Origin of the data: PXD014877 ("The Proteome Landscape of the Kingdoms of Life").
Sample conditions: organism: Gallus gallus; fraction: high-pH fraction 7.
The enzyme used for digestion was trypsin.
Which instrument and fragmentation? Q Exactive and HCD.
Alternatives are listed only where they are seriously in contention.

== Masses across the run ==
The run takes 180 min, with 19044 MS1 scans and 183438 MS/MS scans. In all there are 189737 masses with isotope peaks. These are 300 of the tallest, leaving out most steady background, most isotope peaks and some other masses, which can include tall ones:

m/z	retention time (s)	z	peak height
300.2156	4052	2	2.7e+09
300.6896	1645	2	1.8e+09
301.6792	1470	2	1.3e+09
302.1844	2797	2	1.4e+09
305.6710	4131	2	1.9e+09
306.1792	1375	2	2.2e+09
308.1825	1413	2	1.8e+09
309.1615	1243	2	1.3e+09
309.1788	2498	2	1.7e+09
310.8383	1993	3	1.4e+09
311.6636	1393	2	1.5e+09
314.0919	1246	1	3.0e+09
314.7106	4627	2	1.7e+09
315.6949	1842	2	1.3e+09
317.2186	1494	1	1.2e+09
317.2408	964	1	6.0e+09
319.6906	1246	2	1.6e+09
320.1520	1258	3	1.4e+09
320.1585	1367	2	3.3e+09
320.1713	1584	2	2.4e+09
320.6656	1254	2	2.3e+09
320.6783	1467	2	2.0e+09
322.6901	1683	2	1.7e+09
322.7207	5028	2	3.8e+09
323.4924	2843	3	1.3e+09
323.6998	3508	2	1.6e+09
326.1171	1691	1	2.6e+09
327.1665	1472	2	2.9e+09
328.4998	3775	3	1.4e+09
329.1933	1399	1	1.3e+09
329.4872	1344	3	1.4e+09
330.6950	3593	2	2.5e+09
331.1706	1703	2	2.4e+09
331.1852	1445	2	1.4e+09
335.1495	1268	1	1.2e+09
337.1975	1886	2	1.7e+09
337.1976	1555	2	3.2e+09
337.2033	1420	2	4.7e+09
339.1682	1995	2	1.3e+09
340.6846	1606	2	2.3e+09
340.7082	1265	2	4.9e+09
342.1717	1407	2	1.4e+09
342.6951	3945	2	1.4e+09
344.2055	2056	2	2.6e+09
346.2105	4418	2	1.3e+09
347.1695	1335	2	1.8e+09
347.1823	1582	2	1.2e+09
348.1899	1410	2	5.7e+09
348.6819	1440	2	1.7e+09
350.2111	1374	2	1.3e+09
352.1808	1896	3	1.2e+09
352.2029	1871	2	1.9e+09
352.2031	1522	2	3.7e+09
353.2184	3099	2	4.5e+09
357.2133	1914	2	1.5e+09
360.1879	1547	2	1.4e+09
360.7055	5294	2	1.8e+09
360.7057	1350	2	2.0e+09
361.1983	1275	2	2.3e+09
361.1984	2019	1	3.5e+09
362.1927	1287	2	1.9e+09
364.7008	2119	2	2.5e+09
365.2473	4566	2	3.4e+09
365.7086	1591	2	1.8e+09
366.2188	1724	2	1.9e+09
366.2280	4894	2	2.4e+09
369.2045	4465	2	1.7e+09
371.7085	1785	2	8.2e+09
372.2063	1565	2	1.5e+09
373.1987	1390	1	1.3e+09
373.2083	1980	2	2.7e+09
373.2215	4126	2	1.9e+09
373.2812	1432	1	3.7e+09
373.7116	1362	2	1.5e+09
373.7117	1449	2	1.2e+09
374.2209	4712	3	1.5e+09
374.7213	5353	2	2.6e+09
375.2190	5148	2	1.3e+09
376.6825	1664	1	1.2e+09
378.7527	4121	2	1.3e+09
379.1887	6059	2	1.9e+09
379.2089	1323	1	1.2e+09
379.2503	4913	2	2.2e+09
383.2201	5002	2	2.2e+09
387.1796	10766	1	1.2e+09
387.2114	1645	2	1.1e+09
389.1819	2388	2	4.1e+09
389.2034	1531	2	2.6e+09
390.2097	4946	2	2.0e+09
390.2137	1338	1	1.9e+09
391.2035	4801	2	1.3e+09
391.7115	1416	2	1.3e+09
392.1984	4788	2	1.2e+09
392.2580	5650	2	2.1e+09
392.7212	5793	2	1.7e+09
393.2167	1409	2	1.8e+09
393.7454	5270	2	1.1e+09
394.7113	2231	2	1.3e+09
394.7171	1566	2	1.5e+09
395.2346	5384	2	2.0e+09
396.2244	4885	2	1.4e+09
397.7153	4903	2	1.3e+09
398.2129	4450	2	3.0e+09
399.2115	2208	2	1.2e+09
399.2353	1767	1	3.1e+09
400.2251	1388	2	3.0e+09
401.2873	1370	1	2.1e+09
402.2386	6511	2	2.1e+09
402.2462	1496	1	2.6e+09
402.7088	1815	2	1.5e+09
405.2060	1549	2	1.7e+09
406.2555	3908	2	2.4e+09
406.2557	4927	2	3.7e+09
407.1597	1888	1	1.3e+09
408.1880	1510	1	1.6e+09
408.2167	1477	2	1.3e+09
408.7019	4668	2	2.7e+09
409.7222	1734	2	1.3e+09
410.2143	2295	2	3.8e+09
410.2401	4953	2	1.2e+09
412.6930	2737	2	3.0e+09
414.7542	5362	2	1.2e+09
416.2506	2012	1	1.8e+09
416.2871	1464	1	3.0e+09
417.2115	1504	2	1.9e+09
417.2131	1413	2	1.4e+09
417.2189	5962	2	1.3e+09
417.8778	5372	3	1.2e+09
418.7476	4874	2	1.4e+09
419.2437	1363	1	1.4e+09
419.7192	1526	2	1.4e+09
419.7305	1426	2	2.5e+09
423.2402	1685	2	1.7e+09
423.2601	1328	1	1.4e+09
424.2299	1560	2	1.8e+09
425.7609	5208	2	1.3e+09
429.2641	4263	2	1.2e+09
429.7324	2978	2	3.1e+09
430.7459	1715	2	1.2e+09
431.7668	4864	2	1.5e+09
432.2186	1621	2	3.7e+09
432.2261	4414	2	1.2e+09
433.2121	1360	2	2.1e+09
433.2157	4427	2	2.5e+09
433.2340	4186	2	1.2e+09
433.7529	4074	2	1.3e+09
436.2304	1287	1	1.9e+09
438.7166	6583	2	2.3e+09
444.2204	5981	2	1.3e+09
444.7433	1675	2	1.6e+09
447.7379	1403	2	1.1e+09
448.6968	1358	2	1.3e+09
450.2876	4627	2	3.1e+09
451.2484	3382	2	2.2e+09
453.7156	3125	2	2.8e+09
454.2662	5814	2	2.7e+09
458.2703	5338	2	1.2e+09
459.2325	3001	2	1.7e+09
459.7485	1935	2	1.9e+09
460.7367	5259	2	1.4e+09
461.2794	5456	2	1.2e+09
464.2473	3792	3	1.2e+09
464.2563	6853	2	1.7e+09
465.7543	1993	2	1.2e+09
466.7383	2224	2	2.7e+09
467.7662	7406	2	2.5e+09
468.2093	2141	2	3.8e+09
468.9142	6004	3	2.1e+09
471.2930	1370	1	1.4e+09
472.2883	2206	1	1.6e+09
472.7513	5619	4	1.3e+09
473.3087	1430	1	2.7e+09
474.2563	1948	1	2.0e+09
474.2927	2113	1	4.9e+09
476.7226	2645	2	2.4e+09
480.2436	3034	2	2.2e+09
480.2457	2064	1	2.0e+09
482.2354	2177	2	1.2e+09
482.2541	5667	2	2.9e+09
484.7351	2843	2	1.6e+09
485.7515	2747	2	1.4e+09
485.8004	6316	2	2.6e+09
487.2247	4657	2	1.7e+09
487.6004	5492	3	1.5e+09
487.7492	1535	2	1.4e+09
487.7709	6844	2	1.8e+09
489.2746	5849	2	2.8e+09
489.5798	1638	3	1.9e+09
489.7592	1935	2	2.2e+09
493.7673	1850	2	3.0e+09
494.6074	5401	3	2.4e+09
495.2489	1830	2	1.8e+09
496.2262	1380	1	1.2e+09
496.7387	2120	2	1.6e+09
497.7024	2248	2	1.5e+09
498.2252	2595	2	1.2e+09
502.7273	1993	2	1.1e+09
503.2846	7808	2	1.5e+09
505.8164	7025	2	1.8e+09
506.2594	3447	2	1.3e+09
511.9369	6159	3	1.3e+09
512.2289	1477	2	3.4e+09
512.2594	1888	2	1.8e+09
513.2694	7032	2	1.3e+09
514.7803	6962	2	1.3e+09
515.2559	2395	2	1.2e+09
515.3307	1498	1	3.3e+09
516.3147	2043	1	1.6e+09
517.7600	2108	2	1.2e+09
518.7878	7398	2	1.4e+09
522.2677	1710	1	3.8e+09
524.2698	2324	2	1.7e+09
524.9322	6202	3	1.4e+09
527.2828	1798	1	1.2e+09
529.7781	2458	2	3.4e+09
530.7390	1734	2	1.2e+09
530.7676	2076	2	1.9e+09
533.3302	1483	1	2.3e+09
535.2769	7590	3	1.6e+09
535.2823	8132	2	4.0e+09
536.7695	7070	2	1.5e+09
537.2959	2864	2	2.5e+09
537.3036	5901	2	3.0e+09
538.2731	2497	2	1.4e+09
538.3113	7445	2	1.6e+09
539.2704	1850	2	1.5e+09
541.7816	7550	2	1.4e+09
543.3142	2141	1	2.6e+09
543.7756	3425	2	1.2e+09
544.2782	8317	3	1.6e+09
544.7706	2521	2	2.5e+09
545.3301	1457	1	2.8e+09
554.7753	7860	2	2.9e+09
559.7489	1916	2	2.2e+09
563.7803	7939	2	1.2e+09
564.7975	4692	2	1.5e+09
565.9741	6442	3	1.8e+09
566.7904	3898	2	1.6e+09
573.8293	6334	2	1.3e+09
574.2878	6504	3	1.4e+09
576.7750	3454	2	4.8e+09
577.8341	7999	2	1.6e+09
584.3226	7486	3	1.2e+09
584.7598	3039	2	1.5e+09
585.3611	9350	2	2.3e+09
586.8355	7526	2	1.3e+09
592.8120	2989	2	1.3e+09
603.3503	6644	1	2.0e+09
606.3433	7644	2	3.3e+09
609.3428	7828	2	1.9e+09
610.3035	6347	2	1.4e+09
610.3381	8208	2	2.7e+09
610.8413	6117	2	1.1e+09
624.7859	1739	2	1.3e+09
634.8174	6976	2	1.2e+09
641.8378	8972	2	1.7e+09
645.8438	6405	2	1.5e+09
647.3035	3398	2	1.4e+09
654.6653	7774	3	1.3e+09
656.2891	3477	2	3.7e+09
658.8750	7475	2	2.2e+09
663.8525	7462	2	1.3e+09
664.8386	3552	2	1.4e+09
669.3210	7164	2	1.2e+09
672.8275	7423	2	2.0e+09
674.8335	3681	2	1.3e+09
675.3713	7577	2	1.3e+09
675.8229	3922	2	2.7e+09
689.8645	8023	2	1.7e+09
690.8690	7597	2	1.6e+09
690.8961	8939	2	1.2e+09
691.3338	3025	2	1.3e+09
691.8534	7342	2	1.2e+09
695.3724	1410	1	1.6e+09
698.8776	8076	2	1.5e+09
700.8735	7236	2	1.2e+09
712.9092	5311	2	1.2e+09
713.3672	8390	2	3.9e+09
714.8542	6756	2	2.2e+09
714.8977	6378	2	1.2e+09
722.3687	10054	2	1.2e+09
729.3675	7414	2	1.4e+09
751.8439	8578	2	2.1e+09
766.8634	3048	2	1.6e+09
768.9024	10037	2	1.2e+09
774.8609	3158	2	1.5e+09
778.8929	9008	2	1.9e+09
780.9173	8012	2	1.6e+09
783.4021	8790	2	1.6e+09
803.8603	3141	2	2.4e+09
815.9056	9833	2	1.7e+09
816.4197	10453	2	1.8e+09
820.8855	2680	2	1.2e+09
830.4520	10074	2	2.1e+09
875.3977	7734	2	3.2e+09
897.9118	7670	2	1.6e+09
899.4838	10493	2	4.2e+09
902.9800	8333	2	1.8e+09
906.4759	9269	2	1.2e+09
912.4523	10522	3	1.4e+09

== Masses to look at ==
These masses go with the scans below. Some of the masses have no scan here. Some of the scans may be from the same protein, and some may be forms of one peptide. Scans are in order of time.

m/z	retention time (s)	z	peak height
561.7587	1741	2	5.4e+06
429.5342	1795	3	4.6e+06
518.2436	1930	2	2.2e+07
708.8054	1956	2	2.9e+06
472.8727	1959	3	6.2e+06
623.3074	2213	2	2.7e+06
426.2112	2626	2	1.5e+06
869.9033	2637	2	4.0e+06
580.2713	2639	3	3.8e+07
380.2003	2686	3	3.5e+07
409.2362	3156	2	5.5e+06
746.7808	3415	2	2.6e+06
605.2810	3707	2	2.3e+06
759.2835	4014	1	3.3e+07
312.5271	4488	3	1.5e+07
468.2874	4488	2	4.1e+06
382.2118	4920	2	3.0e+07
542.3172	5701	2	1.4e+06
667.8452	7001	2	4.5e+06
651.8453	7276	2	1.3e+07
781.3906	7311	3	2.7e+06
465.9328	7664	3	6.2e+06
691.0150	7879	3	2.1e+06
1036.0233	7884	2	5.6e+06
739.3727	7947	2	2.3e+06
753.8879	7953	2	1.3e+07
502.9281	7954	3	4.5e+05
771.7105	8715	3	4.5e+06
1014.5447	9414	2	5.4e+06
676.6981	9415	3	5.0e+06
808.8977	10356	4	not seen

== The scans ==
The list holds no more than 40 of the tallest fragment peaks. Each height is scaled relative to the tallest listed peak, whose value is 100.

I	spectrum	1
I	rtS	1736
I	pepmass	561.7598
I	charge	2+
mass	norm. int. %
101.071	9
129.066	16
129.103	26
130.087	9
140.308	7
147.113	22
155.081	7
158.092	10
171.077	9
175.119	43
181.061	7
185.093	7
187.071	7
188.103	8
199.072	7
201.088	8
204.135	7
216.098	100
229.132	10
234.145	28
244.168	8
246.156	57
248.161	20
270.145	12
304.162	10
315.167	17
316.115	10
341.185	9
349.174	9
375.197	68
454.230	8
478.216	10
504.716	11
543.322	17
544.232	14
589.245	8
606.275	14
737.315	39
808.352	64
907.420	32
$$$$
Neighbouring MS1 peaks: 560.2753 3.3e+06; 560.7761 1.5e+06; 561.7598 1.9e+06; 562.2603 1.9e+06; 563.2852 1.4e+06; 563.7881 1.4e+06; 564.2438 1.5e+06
Peptide candidates:
1. TNVAMQEDSK 99%
Protein: MAX gene-associated protein (MGA, A0A8V0ZDP0)
Fragment matches: [(216.098, "b2"), (808.352, "y7"), (737.315, "y6"), (907.420, "y8"), (234.145, "y2"), (129.103, "y1-H2O"), (147.113, "y1"), (315.167, "b3"), (606.275, "y5"), (478.216, "y4"), (349.174, "y3"), (101.071, "imm(Q)"), (130.087, "y1-NH3"), (188.103, "a2"), (589.245, "y5-NH3"), (199.072, "b2-NH3")]

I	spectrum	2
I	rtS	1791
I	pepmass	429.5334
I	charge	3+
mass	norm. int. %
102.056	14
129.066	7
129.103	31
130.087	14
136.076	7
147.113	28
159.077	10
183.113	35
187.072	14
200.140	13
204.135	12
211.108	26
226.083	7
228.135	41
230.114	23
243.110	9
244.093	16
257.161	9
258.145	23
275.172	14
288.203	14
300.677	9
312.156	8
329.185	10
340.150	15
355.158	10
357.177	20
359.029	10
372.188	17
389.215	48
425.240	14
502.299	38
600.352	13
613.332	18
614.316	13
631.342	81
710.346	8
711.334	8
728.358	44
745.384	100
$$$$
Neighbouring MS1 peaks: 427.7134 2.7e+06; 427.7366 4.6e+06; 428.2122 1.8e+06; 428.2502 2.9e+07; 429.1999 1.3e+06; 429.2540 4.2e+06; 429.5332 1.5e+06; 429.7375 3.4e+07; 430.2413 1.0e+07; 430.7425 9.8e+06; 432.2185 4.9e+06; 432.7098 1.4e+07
Peptide candidates:
1. EQEGEVQAHMK picked at isotope +1 50%
2. DAEETPEPAEAK 5%
The fragments do not clearly separate these candidates.
Protein: MAX gene-associated protein (MGA, A0A8V0ZDP0), if the peptide is right
Fragment matches, assuming the first: [(129.103, "y1-H2O"), (147.113, "y1"), (230.114, "a2"), (130.087, "y1-NH3"), (102.056, "a1"), (614.316, "y5")]

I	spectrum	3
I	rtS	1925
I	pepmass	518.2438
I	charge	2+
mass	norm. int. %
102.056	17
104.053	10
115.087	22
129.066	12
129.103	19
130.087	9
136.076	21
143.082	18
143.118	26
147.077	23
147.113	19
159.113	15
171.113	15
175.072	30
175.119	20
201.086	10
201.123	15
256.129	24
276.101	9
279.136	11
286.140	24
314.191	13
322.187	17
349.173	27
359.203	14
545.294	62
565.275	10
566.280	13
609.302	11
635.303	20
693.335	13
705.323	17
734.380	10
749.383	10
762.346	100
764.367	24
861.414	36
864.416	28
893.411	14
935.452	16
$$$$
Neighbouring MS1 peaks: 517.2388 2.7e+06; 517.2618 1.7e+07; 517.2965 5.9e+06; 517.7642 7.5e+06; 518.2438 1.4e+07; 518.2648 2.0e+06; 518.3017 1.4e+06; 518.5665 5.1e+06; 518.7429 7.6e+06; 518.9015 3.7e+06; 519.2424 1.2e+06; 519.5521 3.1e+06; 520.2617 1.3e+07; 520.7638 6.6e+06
Peptide candidates:
1. SSVGC(cam)PVSDK 99%
Protein: MAX gene-associated protein (MGA, A0A8V0ZDP0)
Fragment matches: [(762.346, "y7"), (545.294, "y5"), (861.414, "y8"), (175.072, "b2"), (349.173, "y3"), (256.129, "b3-H2O"), (147.077, "a2"), (147.113, "y1"), (129.103, "y1-H2O"), (705.323, "y6"), (130.087, "y1-NH3")]

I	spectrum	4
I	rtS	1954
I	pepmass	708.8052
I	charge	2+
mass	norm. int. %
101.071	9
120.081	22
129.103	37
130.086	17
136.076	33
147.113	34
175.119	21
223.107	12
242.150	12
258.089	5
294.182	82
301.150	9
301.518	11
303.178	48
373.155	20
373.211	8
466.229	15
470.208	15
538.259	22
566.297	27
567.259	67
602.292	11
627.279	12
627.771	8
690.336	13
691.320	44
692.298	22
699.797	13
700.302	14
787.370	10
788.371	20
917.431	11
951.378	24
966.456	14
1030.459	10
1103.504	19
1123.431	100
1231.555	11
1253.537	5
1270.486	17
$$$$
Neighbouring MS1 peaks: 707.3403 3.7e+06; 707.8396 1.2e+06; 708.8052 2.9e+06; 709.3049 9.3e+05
Peptide candidates:
1. YSEADRNDGDFK 90%
Protein: MAX gene-associated protein (MGA, A0A8V0ZDP0)
Fragment matches: [(1123.431, "b10"), (294.182, "y2"), (129.103, "y1-H2O"), (147.113, "y1"), (136.076, "imm(Y)"), (951.378, "b8"), (120.081, "imm(F)"), (1270.486, "b11"), (130.086, "y1-NH3"), (466.229, "y4"), (700.302, "precursor-H2O++ M+1"), (699.797, "precursor-H2O++"), (627.279, "y11++"), (223.107, "a2"), (1253.537, "y11")]

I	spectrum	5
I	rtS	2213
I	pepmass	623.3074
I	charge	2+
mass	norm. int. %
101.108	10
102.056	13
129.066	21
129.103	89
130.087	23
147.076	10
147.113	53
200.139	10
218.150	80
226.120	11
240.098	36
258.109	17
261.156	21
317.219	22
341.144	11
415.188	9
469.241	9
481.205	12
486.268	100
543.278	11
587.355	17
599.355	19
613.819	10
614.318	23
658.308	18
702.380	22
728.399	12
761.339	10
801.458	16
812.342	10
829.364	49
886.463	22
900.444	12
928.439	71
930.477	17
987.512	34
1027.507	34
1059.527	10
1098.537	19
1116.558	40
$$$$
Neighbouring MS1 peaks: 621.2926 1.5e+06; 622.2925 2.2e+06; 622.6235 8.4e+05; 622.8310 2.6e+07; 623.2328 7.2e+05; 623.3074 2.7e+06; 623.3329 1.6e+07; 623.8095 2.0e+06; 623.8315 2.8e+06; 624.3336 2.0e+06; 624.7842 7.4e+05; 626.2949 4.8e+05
Peptide candidates:
1. EQTGTELPQNK picked at isotope +1 90%
Protein: MAX gene-associated protein (MGA, A0A8V0ZDP0)
Fragment matches: [(486.268, "y4"), (129.103, "y1-H2O"), (147.113, "y1"), (240.098, "b2-H2O"), (987.512, "y9"), (130.087, "y1-NH3"), (886.463, "y8"), (261.156, "y2"), (599.355, "y5"), (1098.537, "y10-NH3"), (258.109, "b2"), (102.056, "a1"), (728.399, "y6"), (341.144, "b3-H2O"), (101.108, "imm(K)"), (469.241, "y4-NH3")]

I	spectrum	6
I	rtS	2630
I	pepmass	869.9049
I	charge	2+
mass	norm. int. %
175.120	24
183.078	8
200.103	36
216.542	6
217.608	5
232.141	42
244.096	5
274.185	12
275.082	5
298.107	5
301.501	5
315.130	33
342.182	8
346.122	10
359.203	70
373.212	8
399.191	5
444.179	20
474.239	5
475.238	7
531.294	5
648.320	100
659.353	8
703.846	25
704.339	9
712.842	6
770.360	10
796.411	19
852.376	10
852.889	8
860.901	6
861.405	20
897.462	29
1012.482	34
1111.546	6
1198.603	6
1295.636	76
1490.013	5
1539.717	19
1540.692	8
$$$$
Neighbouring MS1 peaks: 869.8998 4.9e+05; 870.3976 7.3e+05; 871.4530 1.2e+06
Peptide candidates:
1. AQDEPSVDTHQQEVR 99%
Protein: Required for excision 1-B domain containing (C19orf60, A0A8V1AIQ3)
Fragment matches: [(648.320, "y11++"), (1295.636, "y11"), (200.103, "b2"), (1012.482, "y8"), (315.130, "b3"), (897.462, "y7"), (703.846, "y12-H2O++"), (175.120, "y1"), (444.179, "b4"), (861.405, "precursor-NH3++"), (796.411, "y6"), (1539.717, "y13"), (274.185, "y2"), (770.360, "y13++"), (704.339, "y12-NH3++"), (183.078, "b2-NH3"), (659.353, "y5"), (712.842, "y12++"), (1198.603, "y10"), (860.901, "precursor-H2O++"), (1111.546, "y9"), (298.107, "b3-NH3"), (399.191, "PSVD internal"), (531.294, "y4"), (244.096, "QD internal")]

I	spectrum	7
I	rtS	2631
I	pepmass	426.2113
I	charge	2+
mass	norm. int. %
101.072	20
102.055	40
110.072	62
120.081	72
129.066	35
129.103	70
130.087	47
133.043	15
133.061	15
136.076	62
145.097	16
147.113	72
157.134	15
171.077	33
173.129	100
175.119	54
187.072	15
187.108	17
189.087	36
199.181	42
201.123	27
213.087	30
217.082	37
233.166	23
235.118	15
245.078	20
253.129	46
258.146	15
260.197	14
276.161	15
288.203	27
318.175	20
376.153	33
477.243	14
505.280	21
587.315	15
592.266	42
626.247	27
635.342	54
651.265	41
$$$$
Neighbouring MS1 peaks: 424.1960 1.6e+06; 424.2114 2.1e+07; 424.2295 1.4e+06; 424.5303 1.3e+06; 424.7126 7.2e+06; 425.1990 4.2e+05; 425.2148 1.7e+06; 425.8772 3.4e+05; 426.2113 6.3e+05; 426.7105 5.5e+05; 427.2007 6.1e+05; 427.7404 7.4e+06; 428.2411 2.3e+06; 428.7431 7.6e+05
Peptide candidates:
1. TDPDYIK 15%
2. TDPDYLK 15%
I/L variants: identical fragment masses.
Protein: Run domain Beclin-1-interacting and cysteine-rich domain-containing protein (RUBCN, Q92622, Homo sapiens), if the peptide is right
Fragment matches, assuming the first: [(147.113, "y1"), (129.103, "y1-H2O"), (136.076, "imm(Y)"), (635.342, "y5"), (130.087, "y1-NH3"), (217.082, "b2"), (189.087, "a2"), (376.153, "PDY internal"), (318.175, "y5++"), (260.197, "y2")]

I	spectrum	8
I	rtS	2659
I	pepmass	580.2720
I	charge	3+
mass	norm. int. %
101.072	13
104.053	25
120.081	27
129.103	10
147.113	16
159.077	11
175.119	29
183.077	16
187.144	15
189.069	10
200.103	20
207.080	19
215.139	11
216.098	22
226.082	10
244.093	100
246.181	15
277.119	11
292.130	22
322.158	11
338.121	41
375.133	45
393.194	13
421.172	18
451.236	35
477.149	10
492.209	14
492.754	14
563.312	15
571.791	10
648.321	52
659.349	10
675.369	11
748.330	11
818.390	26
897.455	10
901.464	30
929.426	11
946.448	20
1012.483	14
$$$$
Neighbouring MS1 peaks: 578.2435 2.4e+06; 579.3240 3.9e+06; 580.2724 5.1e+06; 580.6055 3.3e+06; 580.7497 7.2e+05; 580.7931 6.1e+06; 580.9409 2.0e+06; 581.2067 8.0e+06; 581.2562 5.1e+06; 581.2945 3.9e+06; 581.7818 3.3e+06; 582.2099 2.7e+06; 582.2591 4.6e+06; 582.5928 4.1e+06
The same neutral mass as scan 6, in a different charge state and at about the same time. Recurring here: scan 6's b2, y1, y5, y7, y8 and y11++.
Peptide candidates:
1. AQDEPSVDTHQQEVR 90%
Protein: Required for excision 1-B domain containing (C19orf60, A0A8V1AIQ3)
Fragment matches: [(648.321, "y11++"), (175.119, "y1"), (200.103, "b2"), (183.077, "b2-NH3"), (1012.483, "y8"), (101.072, "imm(Q)"), (659.349, "y5"), (897.455, "y7")]

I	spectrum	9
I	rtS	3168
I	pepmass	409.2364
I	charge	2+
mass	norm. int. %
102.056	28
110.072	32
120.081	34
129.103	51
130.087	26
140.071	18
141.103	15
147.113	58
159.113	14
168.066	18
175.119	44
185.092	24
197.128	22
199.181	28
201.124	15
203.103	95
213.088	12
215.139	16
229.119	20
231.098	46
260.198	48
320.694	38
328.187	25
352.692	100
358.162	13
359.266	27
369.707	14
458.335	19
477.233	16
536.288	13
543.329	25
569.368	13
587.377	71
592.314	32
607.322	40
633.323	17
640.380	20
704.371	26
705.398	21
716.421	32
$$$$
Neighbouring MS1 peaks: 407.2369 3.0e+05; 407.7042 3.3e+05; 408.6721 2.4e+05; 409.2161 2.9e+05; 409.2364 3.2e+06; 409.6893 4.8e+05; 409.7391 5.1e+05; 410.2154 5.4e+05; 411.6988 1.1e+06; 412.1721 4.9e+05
Peptide candidates:
1. TEEVVLK 99%
Protein: MAX gene-associated protein (MGA, A0A8V0ZDP0) (or a close relative)
Fragment matches: [(203.103, "a2"), (587.377, "y5"), (147.113, "y1"), (129.103, "y1-H2O"), (260.198, "y2"), (231.098, "b2"), (716.421, "y6"), (102.056, "imm(E)"), (359.266, "y3"), (130.087, "y1-NH3"), (328.187, "EVV internal"), (458.335, "y4"), (358.162, "EEV internal"), (569.368, "y5-H2O"), (213.088, "b2-H2O")]

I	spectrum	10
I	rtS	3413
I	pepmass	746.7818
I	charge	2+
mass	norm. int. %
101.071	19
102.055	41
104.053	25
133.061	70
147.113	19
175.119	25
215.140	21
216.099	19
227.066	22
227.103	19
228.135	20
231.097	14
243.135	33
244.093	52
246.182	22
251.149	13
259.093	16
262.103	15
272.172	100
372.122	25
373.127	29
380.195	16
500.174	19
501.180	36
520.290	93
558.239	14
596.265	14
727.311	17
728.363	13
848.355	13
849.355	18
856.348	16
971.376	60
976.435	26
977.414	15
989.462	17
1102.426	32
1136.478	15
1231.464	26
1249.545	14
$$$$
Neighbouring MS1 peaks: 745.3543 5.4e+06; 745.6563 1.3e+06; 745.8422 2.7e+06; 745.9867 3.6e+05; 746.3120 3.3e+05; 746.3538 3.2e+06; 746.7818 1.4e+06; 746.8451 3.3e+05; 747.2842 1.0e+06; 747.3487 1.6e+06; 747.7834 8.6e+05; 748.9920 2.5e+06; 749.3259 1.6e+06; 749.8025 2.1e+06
Peptide candidates:
1. IHESEMEDMEEN 99%
Protein: Probable JmjC domain-containing histone demethylation protein 2C (JMJD1C, A0A8V0XXI8)
Fragment matches: [(133.061, "y1"), (971.376, "b8"), (244.093, "y2-H2O"), (102.055, "imm(E)"), (1102.426, "b9"), (1231.464, "b10"), (104.053, "imm(M)"), (727.311, "b6"), (856.348, "b7"), (380.195, "b3"), (262.103, "y2"), (596.265, "b5"), (251.149, "b2")]

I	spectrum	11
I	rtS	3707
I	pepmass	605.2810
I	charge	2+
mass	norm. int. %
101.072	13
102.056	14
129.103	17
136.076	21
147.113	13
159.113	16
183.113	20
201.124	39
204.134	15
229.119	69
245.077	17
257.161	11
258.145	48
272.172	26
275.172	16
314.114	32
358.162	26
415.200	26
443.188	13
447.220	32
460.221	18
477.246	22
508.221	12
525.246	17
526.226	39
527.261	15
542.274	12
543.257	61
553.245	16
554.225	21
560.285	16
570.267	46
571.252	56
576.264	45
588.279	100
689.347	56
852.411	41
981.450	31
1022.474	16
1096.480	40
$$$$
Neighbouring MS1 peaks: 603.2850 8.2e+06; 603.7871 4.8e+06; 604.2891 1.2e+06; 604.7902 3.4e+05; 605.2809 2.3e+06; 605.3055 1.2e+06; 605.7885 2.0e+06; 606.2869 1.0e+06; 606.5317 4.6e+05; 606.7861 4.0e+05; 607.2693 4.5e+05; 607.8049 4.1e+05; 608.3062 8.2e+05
Peptide candidates:
1. LDEYLENEGK 90%
Protein: MAX gene-associated protein (MGA, A0A8V0ZDP0)
Fragment matches: [(229.119, "b2"), (689.347, "y6"), (576.264, "y5"), (852.411, "y7"), (1096.480, "y9"), (201.124, "a2"), (447.220, "y4"), (981.450, "y8"), (358.162, "b3"), (136.076, "imm(Y)"), (129.103, "y1-H2O"), (204.134, "y2"), (102.056, "imm(E)"), (147.113, "y1")]

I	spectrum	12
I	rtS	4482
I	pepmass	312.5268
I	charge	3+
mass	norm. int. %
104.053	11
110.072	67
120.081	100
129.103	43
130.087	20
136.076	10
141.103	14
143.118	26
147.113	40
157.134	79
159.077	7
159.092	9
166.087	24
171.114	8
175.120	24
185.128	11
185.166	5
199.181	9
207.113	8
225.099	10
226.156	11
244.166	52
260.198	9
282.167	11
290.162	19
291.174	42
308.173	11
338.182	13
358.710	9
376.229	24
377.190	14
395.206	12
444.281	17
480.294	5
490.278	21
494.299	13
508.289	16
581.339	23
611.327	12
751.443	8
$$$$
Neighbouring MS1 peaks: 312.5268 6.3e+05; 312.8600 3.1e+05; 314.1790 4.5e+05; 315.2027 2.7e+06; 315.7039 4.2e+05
Peptide candidates:
1. ALGLHSLPK 99%
Protein: MAX gene-associated protein (MGA, A0A8V0ZDP0)
Fragment matches: [(157.134, "a2"), (110.072, "imm(H)"), (244.166, "y2"), (129.103, "y1-H2O"), (291.174, "y5++"), (147.113, "y1"), (143.118, "LG-CO internal"), (376.229, "y7++"), (581.339, "y5"), (130.087, "y1-NH3"), (290.162, "b6++"), (444.281, "y4"), (338.182, "LHS internal"), (395.206, "GLHS internal"), (226.156, "y2-H2O"), (308.173, "GLH internal"), (185.128, "b2"), (282.167, "y5-H2O++"), (225.099, "HS internal"), (751.443, "y7"), (171.114, "LG internal")]

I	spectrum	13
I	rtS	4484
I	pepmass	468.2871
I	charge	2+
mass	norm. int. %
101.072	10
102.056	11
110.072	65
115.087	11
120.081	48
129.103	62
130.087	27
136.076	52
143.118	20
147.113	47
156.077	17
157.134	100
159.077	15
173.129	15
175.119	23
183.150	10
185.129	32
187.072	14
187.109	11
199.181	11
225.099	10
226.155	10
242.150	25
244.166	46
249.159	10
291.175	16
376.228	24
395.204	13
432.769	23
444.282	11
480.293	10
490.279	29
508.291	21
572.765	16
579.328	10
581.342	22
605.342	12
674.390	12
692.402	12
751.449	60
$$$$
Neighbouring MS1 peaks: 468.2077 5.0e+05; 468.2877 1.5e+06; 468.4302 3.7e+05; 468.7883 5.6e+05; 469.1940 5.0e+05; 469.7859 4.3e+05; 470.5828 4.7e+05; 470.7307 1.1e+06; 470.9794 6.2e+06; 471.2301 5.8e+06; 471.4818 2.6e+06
Same neutral mass as scan 12, at another charge and at about the same time. Recurring here: that scan's b2, y1, y2, y4, y5, y5++, y7 and y7++.
Peptide candidates:
1. ALGLHSLPK 99%
Protein: MAX gene-associated protein (MGA, A0A8V0ZDP0)
Fragment matches: [(157.134, "a2"), (110.072, "imm(H)"), (129.103, "y1-H2O"), (751.449, "y7"), (147.113, "y1"), (244.166, "y2"), (185.129, "b2"), (130.087, "y1-NH3"), (242.150, "b3"), (376.228, "y7++"), (432.769, "y8++"), (581.342, "y5"), (291.175, "y5++"), (395.204, "GLHS internal"), (444.282, "y4"), (225.099, "HS internal"), (226.155, "y2-H2O"), (579.328, "b6")]

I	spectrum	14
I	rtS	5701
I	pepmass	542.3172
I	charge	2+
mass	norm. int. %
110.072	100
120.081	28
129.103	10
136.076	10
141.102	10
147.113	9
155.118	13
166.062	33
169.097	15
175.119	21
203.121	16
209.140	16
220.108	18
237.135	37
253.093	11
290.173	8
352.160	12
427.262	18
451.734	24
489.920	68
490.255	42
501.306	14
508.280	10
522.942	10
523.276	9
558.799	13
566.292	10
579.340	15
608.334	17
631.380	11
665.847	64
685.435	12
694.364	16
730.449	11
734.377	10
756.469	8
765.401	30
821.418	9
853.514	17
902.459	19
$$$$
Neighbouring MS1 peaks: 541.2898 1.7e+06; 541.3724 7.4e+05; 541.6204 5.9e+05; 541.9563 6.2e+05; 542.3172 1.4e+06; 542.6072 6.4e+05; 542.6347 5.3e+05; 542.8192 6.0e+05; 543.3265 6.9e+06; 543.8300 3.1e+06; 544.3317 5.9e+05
Peptide candidates:
1. VMPALAPVGTK 85%
Protein: MAX gene-associated protein (MGA, A0A8V0ZDP0)
Fragment matches: [(427.262, "y9++"), (853.514, "y9"), (203.121, "a2"), (501.306, "y5"), (685.435, "y7"), (129.103, "y1-H2O"), (147.113, "y1"), (756.469, "y8")]

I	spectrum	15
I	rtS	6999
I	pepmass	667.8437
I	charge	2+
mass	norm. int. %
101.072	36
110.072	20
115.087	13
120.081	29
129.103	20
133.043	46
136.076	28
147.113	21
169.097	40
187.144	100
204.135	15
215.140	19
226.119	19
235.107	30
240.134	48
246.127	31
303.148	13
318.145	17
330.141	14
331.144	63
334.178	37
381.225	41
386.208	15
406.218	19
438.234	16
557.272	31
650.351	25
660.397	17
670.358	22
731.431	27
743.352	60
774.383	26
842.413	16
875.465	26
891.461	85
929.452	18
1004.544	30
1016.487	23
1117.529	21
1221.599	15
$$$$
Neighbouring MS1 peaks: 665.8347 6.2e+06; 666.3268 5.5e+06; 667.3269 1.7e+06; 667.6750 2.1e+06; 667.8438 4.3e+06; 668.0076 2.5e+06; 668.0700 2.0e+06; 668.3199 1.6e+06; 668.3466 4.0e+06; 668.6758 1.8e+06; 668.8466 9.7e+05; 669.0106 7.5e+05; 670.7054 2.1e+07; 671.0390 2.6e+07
Peptide candidates:
1. LGC(cam)IC(cam)ASLALEK 99%
Protein: MAX gene-associated protein (MGA, A0A8V0ZDP0)
Fragment matches: [(891.461, "y8"), (331.144, "b3"), (133.043, "imm(C(cam))"), (1004.544, "y9"), (731.431, "y7"), (147.113, "y1"), (129.103, "y1-H2O"), (660.397, "y6"), (1221.599, "y11"), (303.148, "a3")]

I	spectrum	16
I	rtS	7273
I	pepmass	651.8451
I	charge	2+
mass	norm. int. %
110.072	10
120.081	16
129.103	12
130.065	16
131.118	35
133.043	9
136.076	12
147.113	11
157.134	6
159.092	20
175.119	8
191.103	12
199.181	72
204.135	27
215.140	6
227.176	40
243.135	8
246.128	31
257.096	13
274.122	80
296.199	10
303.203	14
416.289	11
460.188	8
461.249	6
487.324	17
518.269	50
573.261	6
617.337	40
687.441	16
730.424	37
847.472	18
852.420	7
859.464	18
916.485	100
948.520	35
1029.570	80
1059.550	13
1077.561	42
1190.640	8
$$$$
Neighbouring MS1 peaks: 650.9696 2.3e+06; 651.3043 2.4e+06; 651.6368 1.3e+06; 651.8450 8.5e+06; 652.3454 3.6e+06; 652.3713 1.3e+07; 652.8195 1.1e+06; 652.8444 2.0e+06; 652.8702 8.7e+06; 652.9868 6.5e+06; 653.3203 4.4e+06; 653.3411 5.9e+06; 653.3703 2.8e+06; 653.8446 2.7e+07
Peptide candidates:
1. LC(cam)IGELVGSQAR 99%
Protein: MAX gene-associated protein (MGA, A0A8V0ZDP0)
Fragment matches: [(916.485, "y9"), (274.122, "b2"), (1029.570, "y10"), (518.269, "y5"), (617.337, "y6"), (730.424, "y7"), (246.128, "a2"), (859.464, "y8"), (133.043, "imm(C(cam))"), (243.135, "EL internal"), (175.119, "y1"), (460.188, "C(cam)IGE internal"), (215.140, "EL-CO internal"), (461.249, "y4")]
Looks chimeric with: LLETC(cam)SIALVGK/2 at m/z 652.37, with y1 147.113, y2 204.135, b2 227.176, y3 303.203, y4 416.289, y5 487.324, y7 687.441, y8 847.472, y9 948.520, y10 1077.561, y11 1190.640

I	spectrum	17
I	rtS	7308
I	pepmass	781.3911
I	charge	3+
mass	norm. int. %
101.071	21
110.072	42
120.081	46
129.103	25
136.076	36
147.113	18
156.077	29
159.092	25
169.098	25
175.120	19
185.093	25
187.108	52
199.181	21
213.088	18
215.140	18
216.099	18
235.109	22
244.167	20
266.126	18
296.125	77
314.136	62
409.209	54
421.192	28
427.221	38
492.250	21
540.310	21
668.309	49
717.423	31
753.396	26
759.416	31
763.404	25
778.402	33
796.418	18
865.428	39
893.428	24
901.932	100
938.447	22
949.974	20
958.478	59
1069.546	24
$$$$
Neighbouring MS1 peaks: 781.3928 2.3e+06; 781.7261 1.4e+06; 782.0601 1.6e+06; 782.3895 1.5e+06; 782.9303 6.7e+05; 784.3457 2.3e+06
Peptide candidates:
1. DPTLIGQETGTNHISPFLHQH 90%
Protein: Probable JmjC domain-containing histone demethylation protein 2C (JMJD1C, A0A8V0XXI8)
Fragment matches: [(901.932, "y16++"), (296.125, "b3-H2O"), (314.136, "b3"), (958.478, "y17++"), (409.209, "b4-H2O"), (120.081, "imm(F)"), (110.072, "imm(H)"), (865.428, "y7"), (427.221, "b4"), (778.402, "y6"), (156.077, "y1"), (421.192, "y3"), (185.093, "a2"), (893.428, "y16-NH3++"), (938.447, "b9-NH3"), (540.310, "b5"), (101.071, "imm(Q)"), (949.974, "y17-NH3++"), (215.140, "TL internal"), (266.126, "y2-H2O"), (213.088, "b2"), (216.099, "TN internal")]

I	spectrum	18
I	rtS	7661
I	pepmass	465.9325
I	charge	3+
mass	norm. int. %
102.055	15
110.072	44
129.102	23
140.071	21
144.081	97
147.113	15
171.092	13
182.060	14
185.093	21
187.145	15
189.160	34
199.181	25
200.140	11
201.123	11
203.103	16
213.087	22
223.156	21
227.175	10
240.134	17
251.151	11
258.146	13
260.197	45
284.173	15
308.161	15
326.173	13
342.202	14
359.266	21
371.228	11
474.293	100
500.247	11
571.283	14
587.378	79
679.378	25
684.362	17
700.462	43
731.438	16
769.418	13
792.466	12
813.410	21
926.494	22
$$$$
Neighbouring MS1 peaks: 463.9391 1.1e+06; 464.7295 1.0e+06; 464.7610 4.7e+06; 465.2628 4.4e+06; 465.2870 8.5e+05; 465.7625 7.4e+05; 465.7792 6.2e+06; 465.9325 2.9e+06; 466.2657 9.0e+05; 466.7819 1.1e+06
Peptide candidates:
1. VGSLIIELASEHK 99%
Protein: MAX gene-associated protein (MGA, A0A8V0ZDP0)
Fragment matches: [(110.072, "imm(H)"), (129.102, "a2"), (926.494, "y8"), (813.410, "y7"), (684.362, "y6"), (284.173, "y2"), (102.055, "imm(E)"), (147.113, "y1"), (571.283, "y5"), (500.247, "y4")]

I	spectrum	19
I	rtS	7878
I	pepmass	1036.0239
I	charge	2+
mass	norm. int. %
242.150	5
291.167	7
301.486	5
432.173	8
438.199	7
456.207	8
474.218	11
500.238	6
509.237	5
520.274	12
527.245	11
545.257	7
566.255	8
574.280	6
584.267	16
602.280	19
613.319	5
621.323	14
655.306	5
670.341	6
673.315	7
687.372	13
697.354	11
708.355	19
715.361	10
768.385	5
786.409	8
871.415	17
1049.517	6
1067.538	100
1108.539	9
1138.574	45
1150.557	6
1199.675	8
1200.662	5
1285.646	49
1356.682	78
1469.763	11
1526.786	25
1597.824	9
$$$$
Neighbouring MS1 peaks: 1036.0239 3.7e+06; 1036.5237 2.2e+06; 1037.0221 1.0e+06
Peptide candidates:
1. LGSTDAGIAFAPVYSTGTASGK 99%
Protein: Probable JmjC domain-containing histone demethylation protein 2C (JMJD1C, A0A8V0XXI8)
Fragment matches: [(1067.538, "y11"), (1356.682, "y14"), (1285.646, "y13"), (1138.574, "y12"), (1526.786, "y16"), (602.280, "b7"), (708.355, "y8"), (871.415, "y9"), (584.267, "b7-H2O"), (621.323, "y7"), (687.372, "a8"), (520.274, "y6"), (1469.763, "y15"), (474.218, "b5"), (697.354, "b8-H2O"), (527.245, "b6-H2O"), (715.361, "b8"), (1597.824, "y17"), (456.207, "b5-H2O"), (545.257, "b6"), (291.167, "y3"), (574.280, "a7"), (242.150, "AGI internal"), (768.385, "b9-H2O")]

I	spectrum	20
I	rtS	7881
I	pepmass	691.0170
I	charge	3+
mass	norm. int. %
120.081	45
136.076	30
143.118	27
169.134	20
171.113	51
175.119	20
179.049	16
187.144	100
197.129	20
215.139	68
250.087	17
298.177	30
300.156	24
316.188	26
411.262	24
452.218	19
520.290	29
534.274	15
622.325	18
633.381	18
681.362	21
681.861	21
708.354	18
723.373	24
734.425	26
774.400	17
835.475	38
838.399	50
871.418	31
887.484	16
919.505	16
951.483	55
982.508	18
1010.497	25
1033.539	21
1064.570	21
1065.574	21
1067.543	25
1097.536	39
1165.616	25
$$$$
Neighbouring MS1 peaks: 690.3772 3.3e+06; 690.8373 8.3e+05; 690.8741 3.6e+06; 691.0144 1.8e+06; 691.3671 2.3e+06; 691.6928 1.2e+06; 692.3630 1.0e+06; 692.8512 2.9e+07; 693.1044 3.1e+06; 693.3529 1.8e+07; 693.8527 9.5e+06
The same neutral mass as scan 19, at another charge and at about the same time. The peaks in common include scan 19's y8, y9 and y11.
Peptide candidates:
1. LGSTDAGIAFAPVYSTGTASGK 60%
Protein: Probable JmjC domain-containing histone demethylation protein 2C (JMJD1C, A0A8V0XXI8), if the peptide is right
Fragment matches: [(171.113, "b2"), (120.081, "imm(F)"), (871.418, "y9"), (136.076, "imm(Y)"), (143.118, "a2"), (1067.543, "y11"), (708.354, "y8"), (534.274, "y11++")]

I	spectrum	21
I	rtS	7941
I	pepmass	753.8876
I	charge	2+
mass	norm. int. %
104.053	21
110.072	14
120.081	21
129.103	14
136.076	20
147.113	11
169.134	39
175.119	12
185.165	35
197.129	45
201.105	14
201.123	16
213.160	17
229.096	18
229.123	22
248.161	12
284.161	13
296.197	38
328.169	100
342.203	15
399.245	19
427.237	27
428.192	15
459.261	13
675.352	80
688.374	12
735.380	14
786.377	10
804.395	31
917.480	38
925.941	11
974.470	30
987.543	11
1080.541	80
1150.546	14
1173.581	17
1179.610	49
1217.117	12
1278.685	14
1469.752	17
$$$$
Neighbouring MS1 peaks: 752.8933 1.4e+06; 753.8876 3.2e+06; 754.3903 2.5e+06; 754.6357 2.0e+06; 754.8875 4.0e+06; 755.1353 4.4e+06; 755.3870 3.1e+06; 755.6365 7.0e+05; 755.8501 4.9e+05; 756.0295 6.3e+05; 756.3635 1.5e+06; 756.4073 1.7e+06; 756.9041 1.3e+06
Peptide candidates:
1. MPVVYLEPC(cam)AVTK 99%
Protein: MAX gene-associated protein (MGA, A0A8V0ZDP0)
Fragment matches: [(328.169, "b3"), (675.352, "y6"), (1080.541, "y9"), (1179.610, "y10"), (197.129, "PV internal"), (169.134, "PV-CO internal"), (917.480, "y8"), (296.197, "PVV internal"), (804.395, "y7"), (427.237, "b4"), (104.053, "imm(M)"), (136.076, "imm(Y)"), (399.245, "a4"), (201.123, "VT internal"), (1278.685, "y11"), (129.103, "y1-H2O"), (201.105, "a2"), (459.261, "PVVY internal"), (688.374, "y12++"), (248.161, "y2"), (147.113, "y1"), (786.377, "y7-H2O")]

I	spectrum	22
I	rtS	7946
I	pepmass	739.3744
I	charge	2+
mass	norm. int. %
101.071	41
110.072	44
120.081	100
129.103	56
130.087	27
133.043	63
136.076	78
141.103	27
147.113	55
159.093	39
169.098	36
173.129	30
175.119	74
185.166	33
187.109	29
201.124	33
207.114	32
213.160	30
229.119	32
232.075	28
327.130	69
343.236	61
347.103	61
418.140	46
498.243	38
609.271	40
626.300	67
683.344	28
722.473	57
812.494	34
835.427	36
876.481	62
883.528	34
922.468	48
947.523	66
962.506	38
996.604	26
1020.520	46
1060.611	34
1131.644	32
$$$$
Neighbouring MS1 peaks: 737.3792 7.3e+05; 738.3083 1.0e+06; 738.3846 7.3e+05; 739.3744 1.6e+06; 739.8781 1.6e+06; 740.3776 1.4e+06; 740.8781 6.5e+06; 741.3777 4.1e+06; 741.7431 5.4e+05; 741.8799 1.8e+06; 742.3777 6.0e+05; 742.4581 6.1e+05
Peptide candidates:
1. DAC(cam)ALASSVLM(ox)PVK 90%
Protein: MAX gene-associated protein (MGA, A0A8V0ZDP0)
Fragment matches: [(947.523, "y9"), (133.043, "imm(C(cam))"), (876.481, "y8"), (343.236, "y3"), (347.103, "b3"), (129.103, "y1-H2O"), (147.113, "y1"), (418.140, "b4"), (1060.611, "y10"), (883.528, "y9-CH4SO"), (812.494, "y8-CH4SO"), (1131.644, "y11"), (130.087, "y1-NH3"), (996.604, "y10-CH4SO")]

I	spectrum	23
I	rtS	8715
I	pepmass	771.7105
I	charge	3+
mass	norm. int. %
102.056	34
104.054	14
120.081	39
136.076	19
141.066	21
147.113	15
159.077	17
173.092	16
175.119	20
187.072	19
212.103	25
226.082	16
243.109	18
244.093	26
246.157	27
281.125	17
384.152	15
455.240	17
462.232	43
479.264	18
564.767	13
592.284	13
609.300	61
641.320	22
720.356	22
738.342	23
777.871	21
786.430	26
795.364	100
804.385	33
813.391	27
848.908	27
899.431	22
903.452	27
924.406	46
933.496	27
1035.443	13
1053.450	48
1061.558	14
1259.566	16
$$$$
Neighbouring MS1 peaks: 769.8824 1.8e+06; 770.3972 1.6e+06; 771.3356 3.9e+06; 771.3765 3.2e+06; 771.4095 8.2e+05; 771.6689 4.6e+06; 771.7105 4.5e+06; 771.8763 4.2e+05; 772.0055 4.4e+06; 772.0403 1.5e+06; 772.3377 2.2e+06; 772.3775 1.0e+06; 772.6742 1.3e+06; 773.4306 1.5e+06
Peptide candidates:
1. GTAGDLTAADGSSFQFGHLGGAFK picked at isotope +1 90%
Protein: MAX gene-associated protein (MGA, A0A8V0ZDP0)
Fragment matches: [(462.232, "y5-NH3"), (120.081, "imm(F)"), (804.385, "y16-H2O++"), (848.908, "y17++"), (813.391, "y16++"), (933.496, "y9"), (786.430, "y8"), (244.093, "AGD internal"), (212.103, "b3-H2O"), (899.431, "y18++"), (720.356, "y14++"), (141.066, "b2-H2O"), (777.871, "y15++"), (479.264, "y5"), (455.240, "FGHL internal"), (159.077, "b2"), (147.113, "y1"), (384.152, "b5-H2O"), (1061.558, "y10")]

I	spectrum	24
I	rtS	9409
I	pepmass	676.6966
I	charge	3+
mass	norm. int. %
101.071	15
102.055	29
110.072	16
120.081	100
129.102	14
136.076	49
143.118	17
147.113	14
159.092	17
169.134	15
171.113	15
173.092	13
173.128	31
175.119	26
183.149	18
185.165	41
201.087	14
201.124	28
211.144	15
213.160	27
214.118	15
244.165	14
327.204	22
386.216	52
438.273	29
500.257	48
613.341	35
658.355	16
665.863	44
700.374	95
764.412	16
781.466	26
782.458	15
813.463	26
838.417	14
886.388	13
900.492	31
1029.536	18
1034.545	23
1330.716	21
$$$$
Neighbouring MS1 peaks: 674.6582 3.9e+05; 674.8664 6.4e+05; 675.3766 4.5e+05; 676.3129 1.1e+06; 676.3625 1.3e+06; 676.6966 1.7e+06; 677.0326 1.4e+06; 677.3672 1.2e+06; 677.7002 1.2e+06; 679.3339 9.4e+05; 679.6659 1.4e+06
Peptide candidates:
1. IVNVTSLAAEESLSLNPNR picked at isotope +1 99%
Protein: MAX gene-associated protein (MGA, A0A8V0ZDP0)
Fragment matches: [(700.374, "y6"), (386.216, "y3"), (500.257, "y4"), (185.165, "a2"), (613.341, "y5"), (900.492, "y8"), (102.055, "imm(E)"), (213.160, "b2"), (813.463, "y7"), (175.119, "y1"), (327.204, "b3"), (1029.536, "y9")]

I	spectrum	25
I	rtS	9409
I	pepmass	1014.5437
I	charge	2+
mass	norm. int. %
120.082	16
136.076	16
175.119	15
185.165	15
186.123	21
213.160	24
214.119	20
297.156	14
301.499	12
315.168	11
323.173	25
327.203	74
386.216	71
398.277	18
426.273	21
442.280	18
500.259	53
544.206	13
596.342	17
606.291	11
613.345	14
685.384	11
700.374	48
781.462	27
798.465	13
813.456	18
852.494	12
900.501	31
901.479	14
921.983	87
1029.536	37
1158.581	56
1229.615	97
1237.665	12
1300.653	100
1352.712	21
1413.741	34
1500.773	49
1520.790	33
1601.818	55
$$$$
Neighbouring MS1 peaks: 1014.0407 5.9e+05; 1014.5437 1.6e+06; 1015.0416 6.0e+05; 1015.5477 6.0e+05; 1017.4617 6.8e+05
Peptide candidates:
1. IVNVTSLAAEESLSLNPNR picked at isotope +1 99%
Protein: MAX gene-associated protein (MGA, A0A8V0ZDP0)
Fragment matches: [(1300.653, "y12"), (1229.615, "y11"), (327.203, "b3"), (386.216, "y3"), (1158.581, "y10"), (1601.818, "y15"), (500.259, "y4"), (1500.773, "y14"), (700.374, "y6"), (1029.536, "y9"), (1413.741, "y13"), (900.501, "y8"), (213.160, "b2"), (426.273, "b4"), (186.123, "VN-CO internal"), (214.119, "VN internal"), (813.456, "y7"), (398.277, "a4"), (596.342, "b6-H2O"), (175.119, "y1"), (185.165, "a2"), (297.156, "NVT-H2O internal"), (613.345, "y5"), (798.465, "b8"), (852.494, "b9-NH3"), (315.168, "NVT internal")]

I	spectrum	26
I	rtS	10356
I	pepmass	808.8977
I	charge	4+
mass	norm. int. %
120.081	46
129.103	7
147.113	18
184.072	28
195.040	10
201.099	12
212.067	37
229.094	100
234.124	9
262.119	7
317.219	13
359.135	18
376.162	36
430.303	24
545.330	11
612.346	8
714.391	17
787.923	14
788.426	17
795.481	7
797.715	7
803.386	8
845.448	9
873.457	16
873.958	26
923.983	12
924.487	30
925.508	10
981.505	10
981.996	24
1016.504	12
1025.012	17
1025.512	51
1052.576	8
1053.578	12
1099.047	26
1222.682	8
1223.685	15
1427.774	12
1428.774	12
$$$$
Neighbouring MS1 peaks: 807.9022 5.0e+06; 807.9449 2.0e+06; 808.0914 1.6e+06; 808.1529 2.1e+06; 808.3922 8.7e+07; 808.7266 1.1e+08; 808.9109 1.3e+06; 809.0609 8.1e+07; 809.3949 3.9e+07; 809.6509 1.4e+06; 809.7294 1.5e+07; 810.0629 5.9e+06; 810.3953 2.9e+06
Peptide candidates: none found
Seems to contain ions of: NNFSDTGNFGFGIQEHIDLGIK/3 at m/z 808.39, with y1 147.113, b2 229.094, y3 317.219, b3 376.162, y4 430.303, y5 545.330, y9 1052.576, y11 1222.682

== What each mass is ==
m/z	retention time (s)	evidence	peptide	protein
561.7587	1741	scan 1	TNVAMQEDSK	MGA
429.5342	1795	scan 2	EQEGEVQAHMK picked at isotope +1 (only a guess)	MGA, if the peptide is right
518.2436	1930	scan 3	SSVGC(cam)PVSDK	MGA
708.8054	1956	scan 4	YSEADRNDGDFK	MGA
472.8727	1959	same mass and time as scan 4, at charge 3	YSEADRNDGDFK	MGA
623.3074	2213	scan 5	EQTGTELPQNK picked at isotope +1	MGA
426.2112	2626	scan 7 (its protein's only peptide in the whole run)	TDPDYIK (only a guess)	RUBCN, if the peptide is right (rests on one peptide)
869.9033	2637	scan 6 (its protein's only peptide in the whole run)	AQDEPSVDTHQQEVR	C19orf60 (rests on one peptide)
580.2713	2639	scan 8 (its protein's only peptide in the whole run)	AQDEPSVDTHQQEVR	C19orf60 (rests on one peptide)
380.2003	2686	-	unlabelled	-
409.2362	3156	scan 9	TEEVVLK	MGA (or a close relative)
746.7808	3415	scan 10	IHESEMEDMEEN	JMJD1C
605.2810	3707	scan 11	LDEYLENEGK	MGA
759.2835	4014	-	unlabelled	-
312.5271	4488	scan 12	ALGLHSLPK	MGA
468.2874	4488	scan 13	ALGLHSLPK	MGA
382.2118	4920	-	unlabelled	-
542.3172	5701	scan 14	VMPALAPVGTK	MGA
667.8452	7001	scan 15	LGC(cam)IC(cam)ASLALEK	MGA
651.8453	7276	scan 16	LC(cam)IGELVGSQAR	MGA
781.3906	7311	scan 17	DPTLIGQETGTNHISPFLHQH	JMJD1C
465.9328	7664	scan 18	VGSLIIELASEHK	MGA
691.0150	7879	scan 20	LGSTDAGIAFAPVYSTGTASGK (uncertain)	JMJD1C, if the peptide is right
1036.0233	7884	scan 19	LGSTDAGIAFAPVYSTGTASGK	JMJD1C
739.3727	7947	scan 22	DAC(cam)ALASSVLM(ox)PVK	MGA
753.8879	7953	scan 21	MPVVYLEPC(cam)AVTK	MGA
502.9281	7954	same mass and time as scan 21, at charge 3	MPVVYLEPC(cam)AVTK	MGA
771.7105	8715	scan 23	GTAGDLTAADGSSFQFGHLGGAFK picked at isotope +1	MGA
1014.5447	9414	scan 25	IVNVTSLAAEESLSLNPNR picked at isotope +1	MGA
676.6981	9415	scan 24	IVNVTSLAAEESLSLNPNR picked at isotope +1	MGA
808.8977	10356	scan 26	unlabelled	-

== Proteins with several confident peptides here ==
- Scans 1, 3, 4, 5, 9, 11, 12, 13, 14, 15, 16, 18, 21, 22, 23, 24 and 25: 15 peptides of MAX gene-associated protein (MGA, A0A8V0ZDP0). These scans cover residues 46-59, 430-441, 466-478, 564-573, 819-828, 1041-1052, 1364-1376, 2253-2263, 2322-2331, 2556-2564, 2613-2619, 2809-2827, 2911-2922, 3027-3050 and 3204-3214 of its 3228 residues. 1 of the peptides could also come from a close relative. Scan 2 may belong here too.
- Scans 10, 17 and 19: 3 peptides of Probable JmjC domain-containing histone demethylation protein 2C (JMJD1C, A0A8V0XXI8). These scans cover residues 676-696, 2040-2061 and 2490-2501 of its 2501 residues. Scan 20 may belong here too.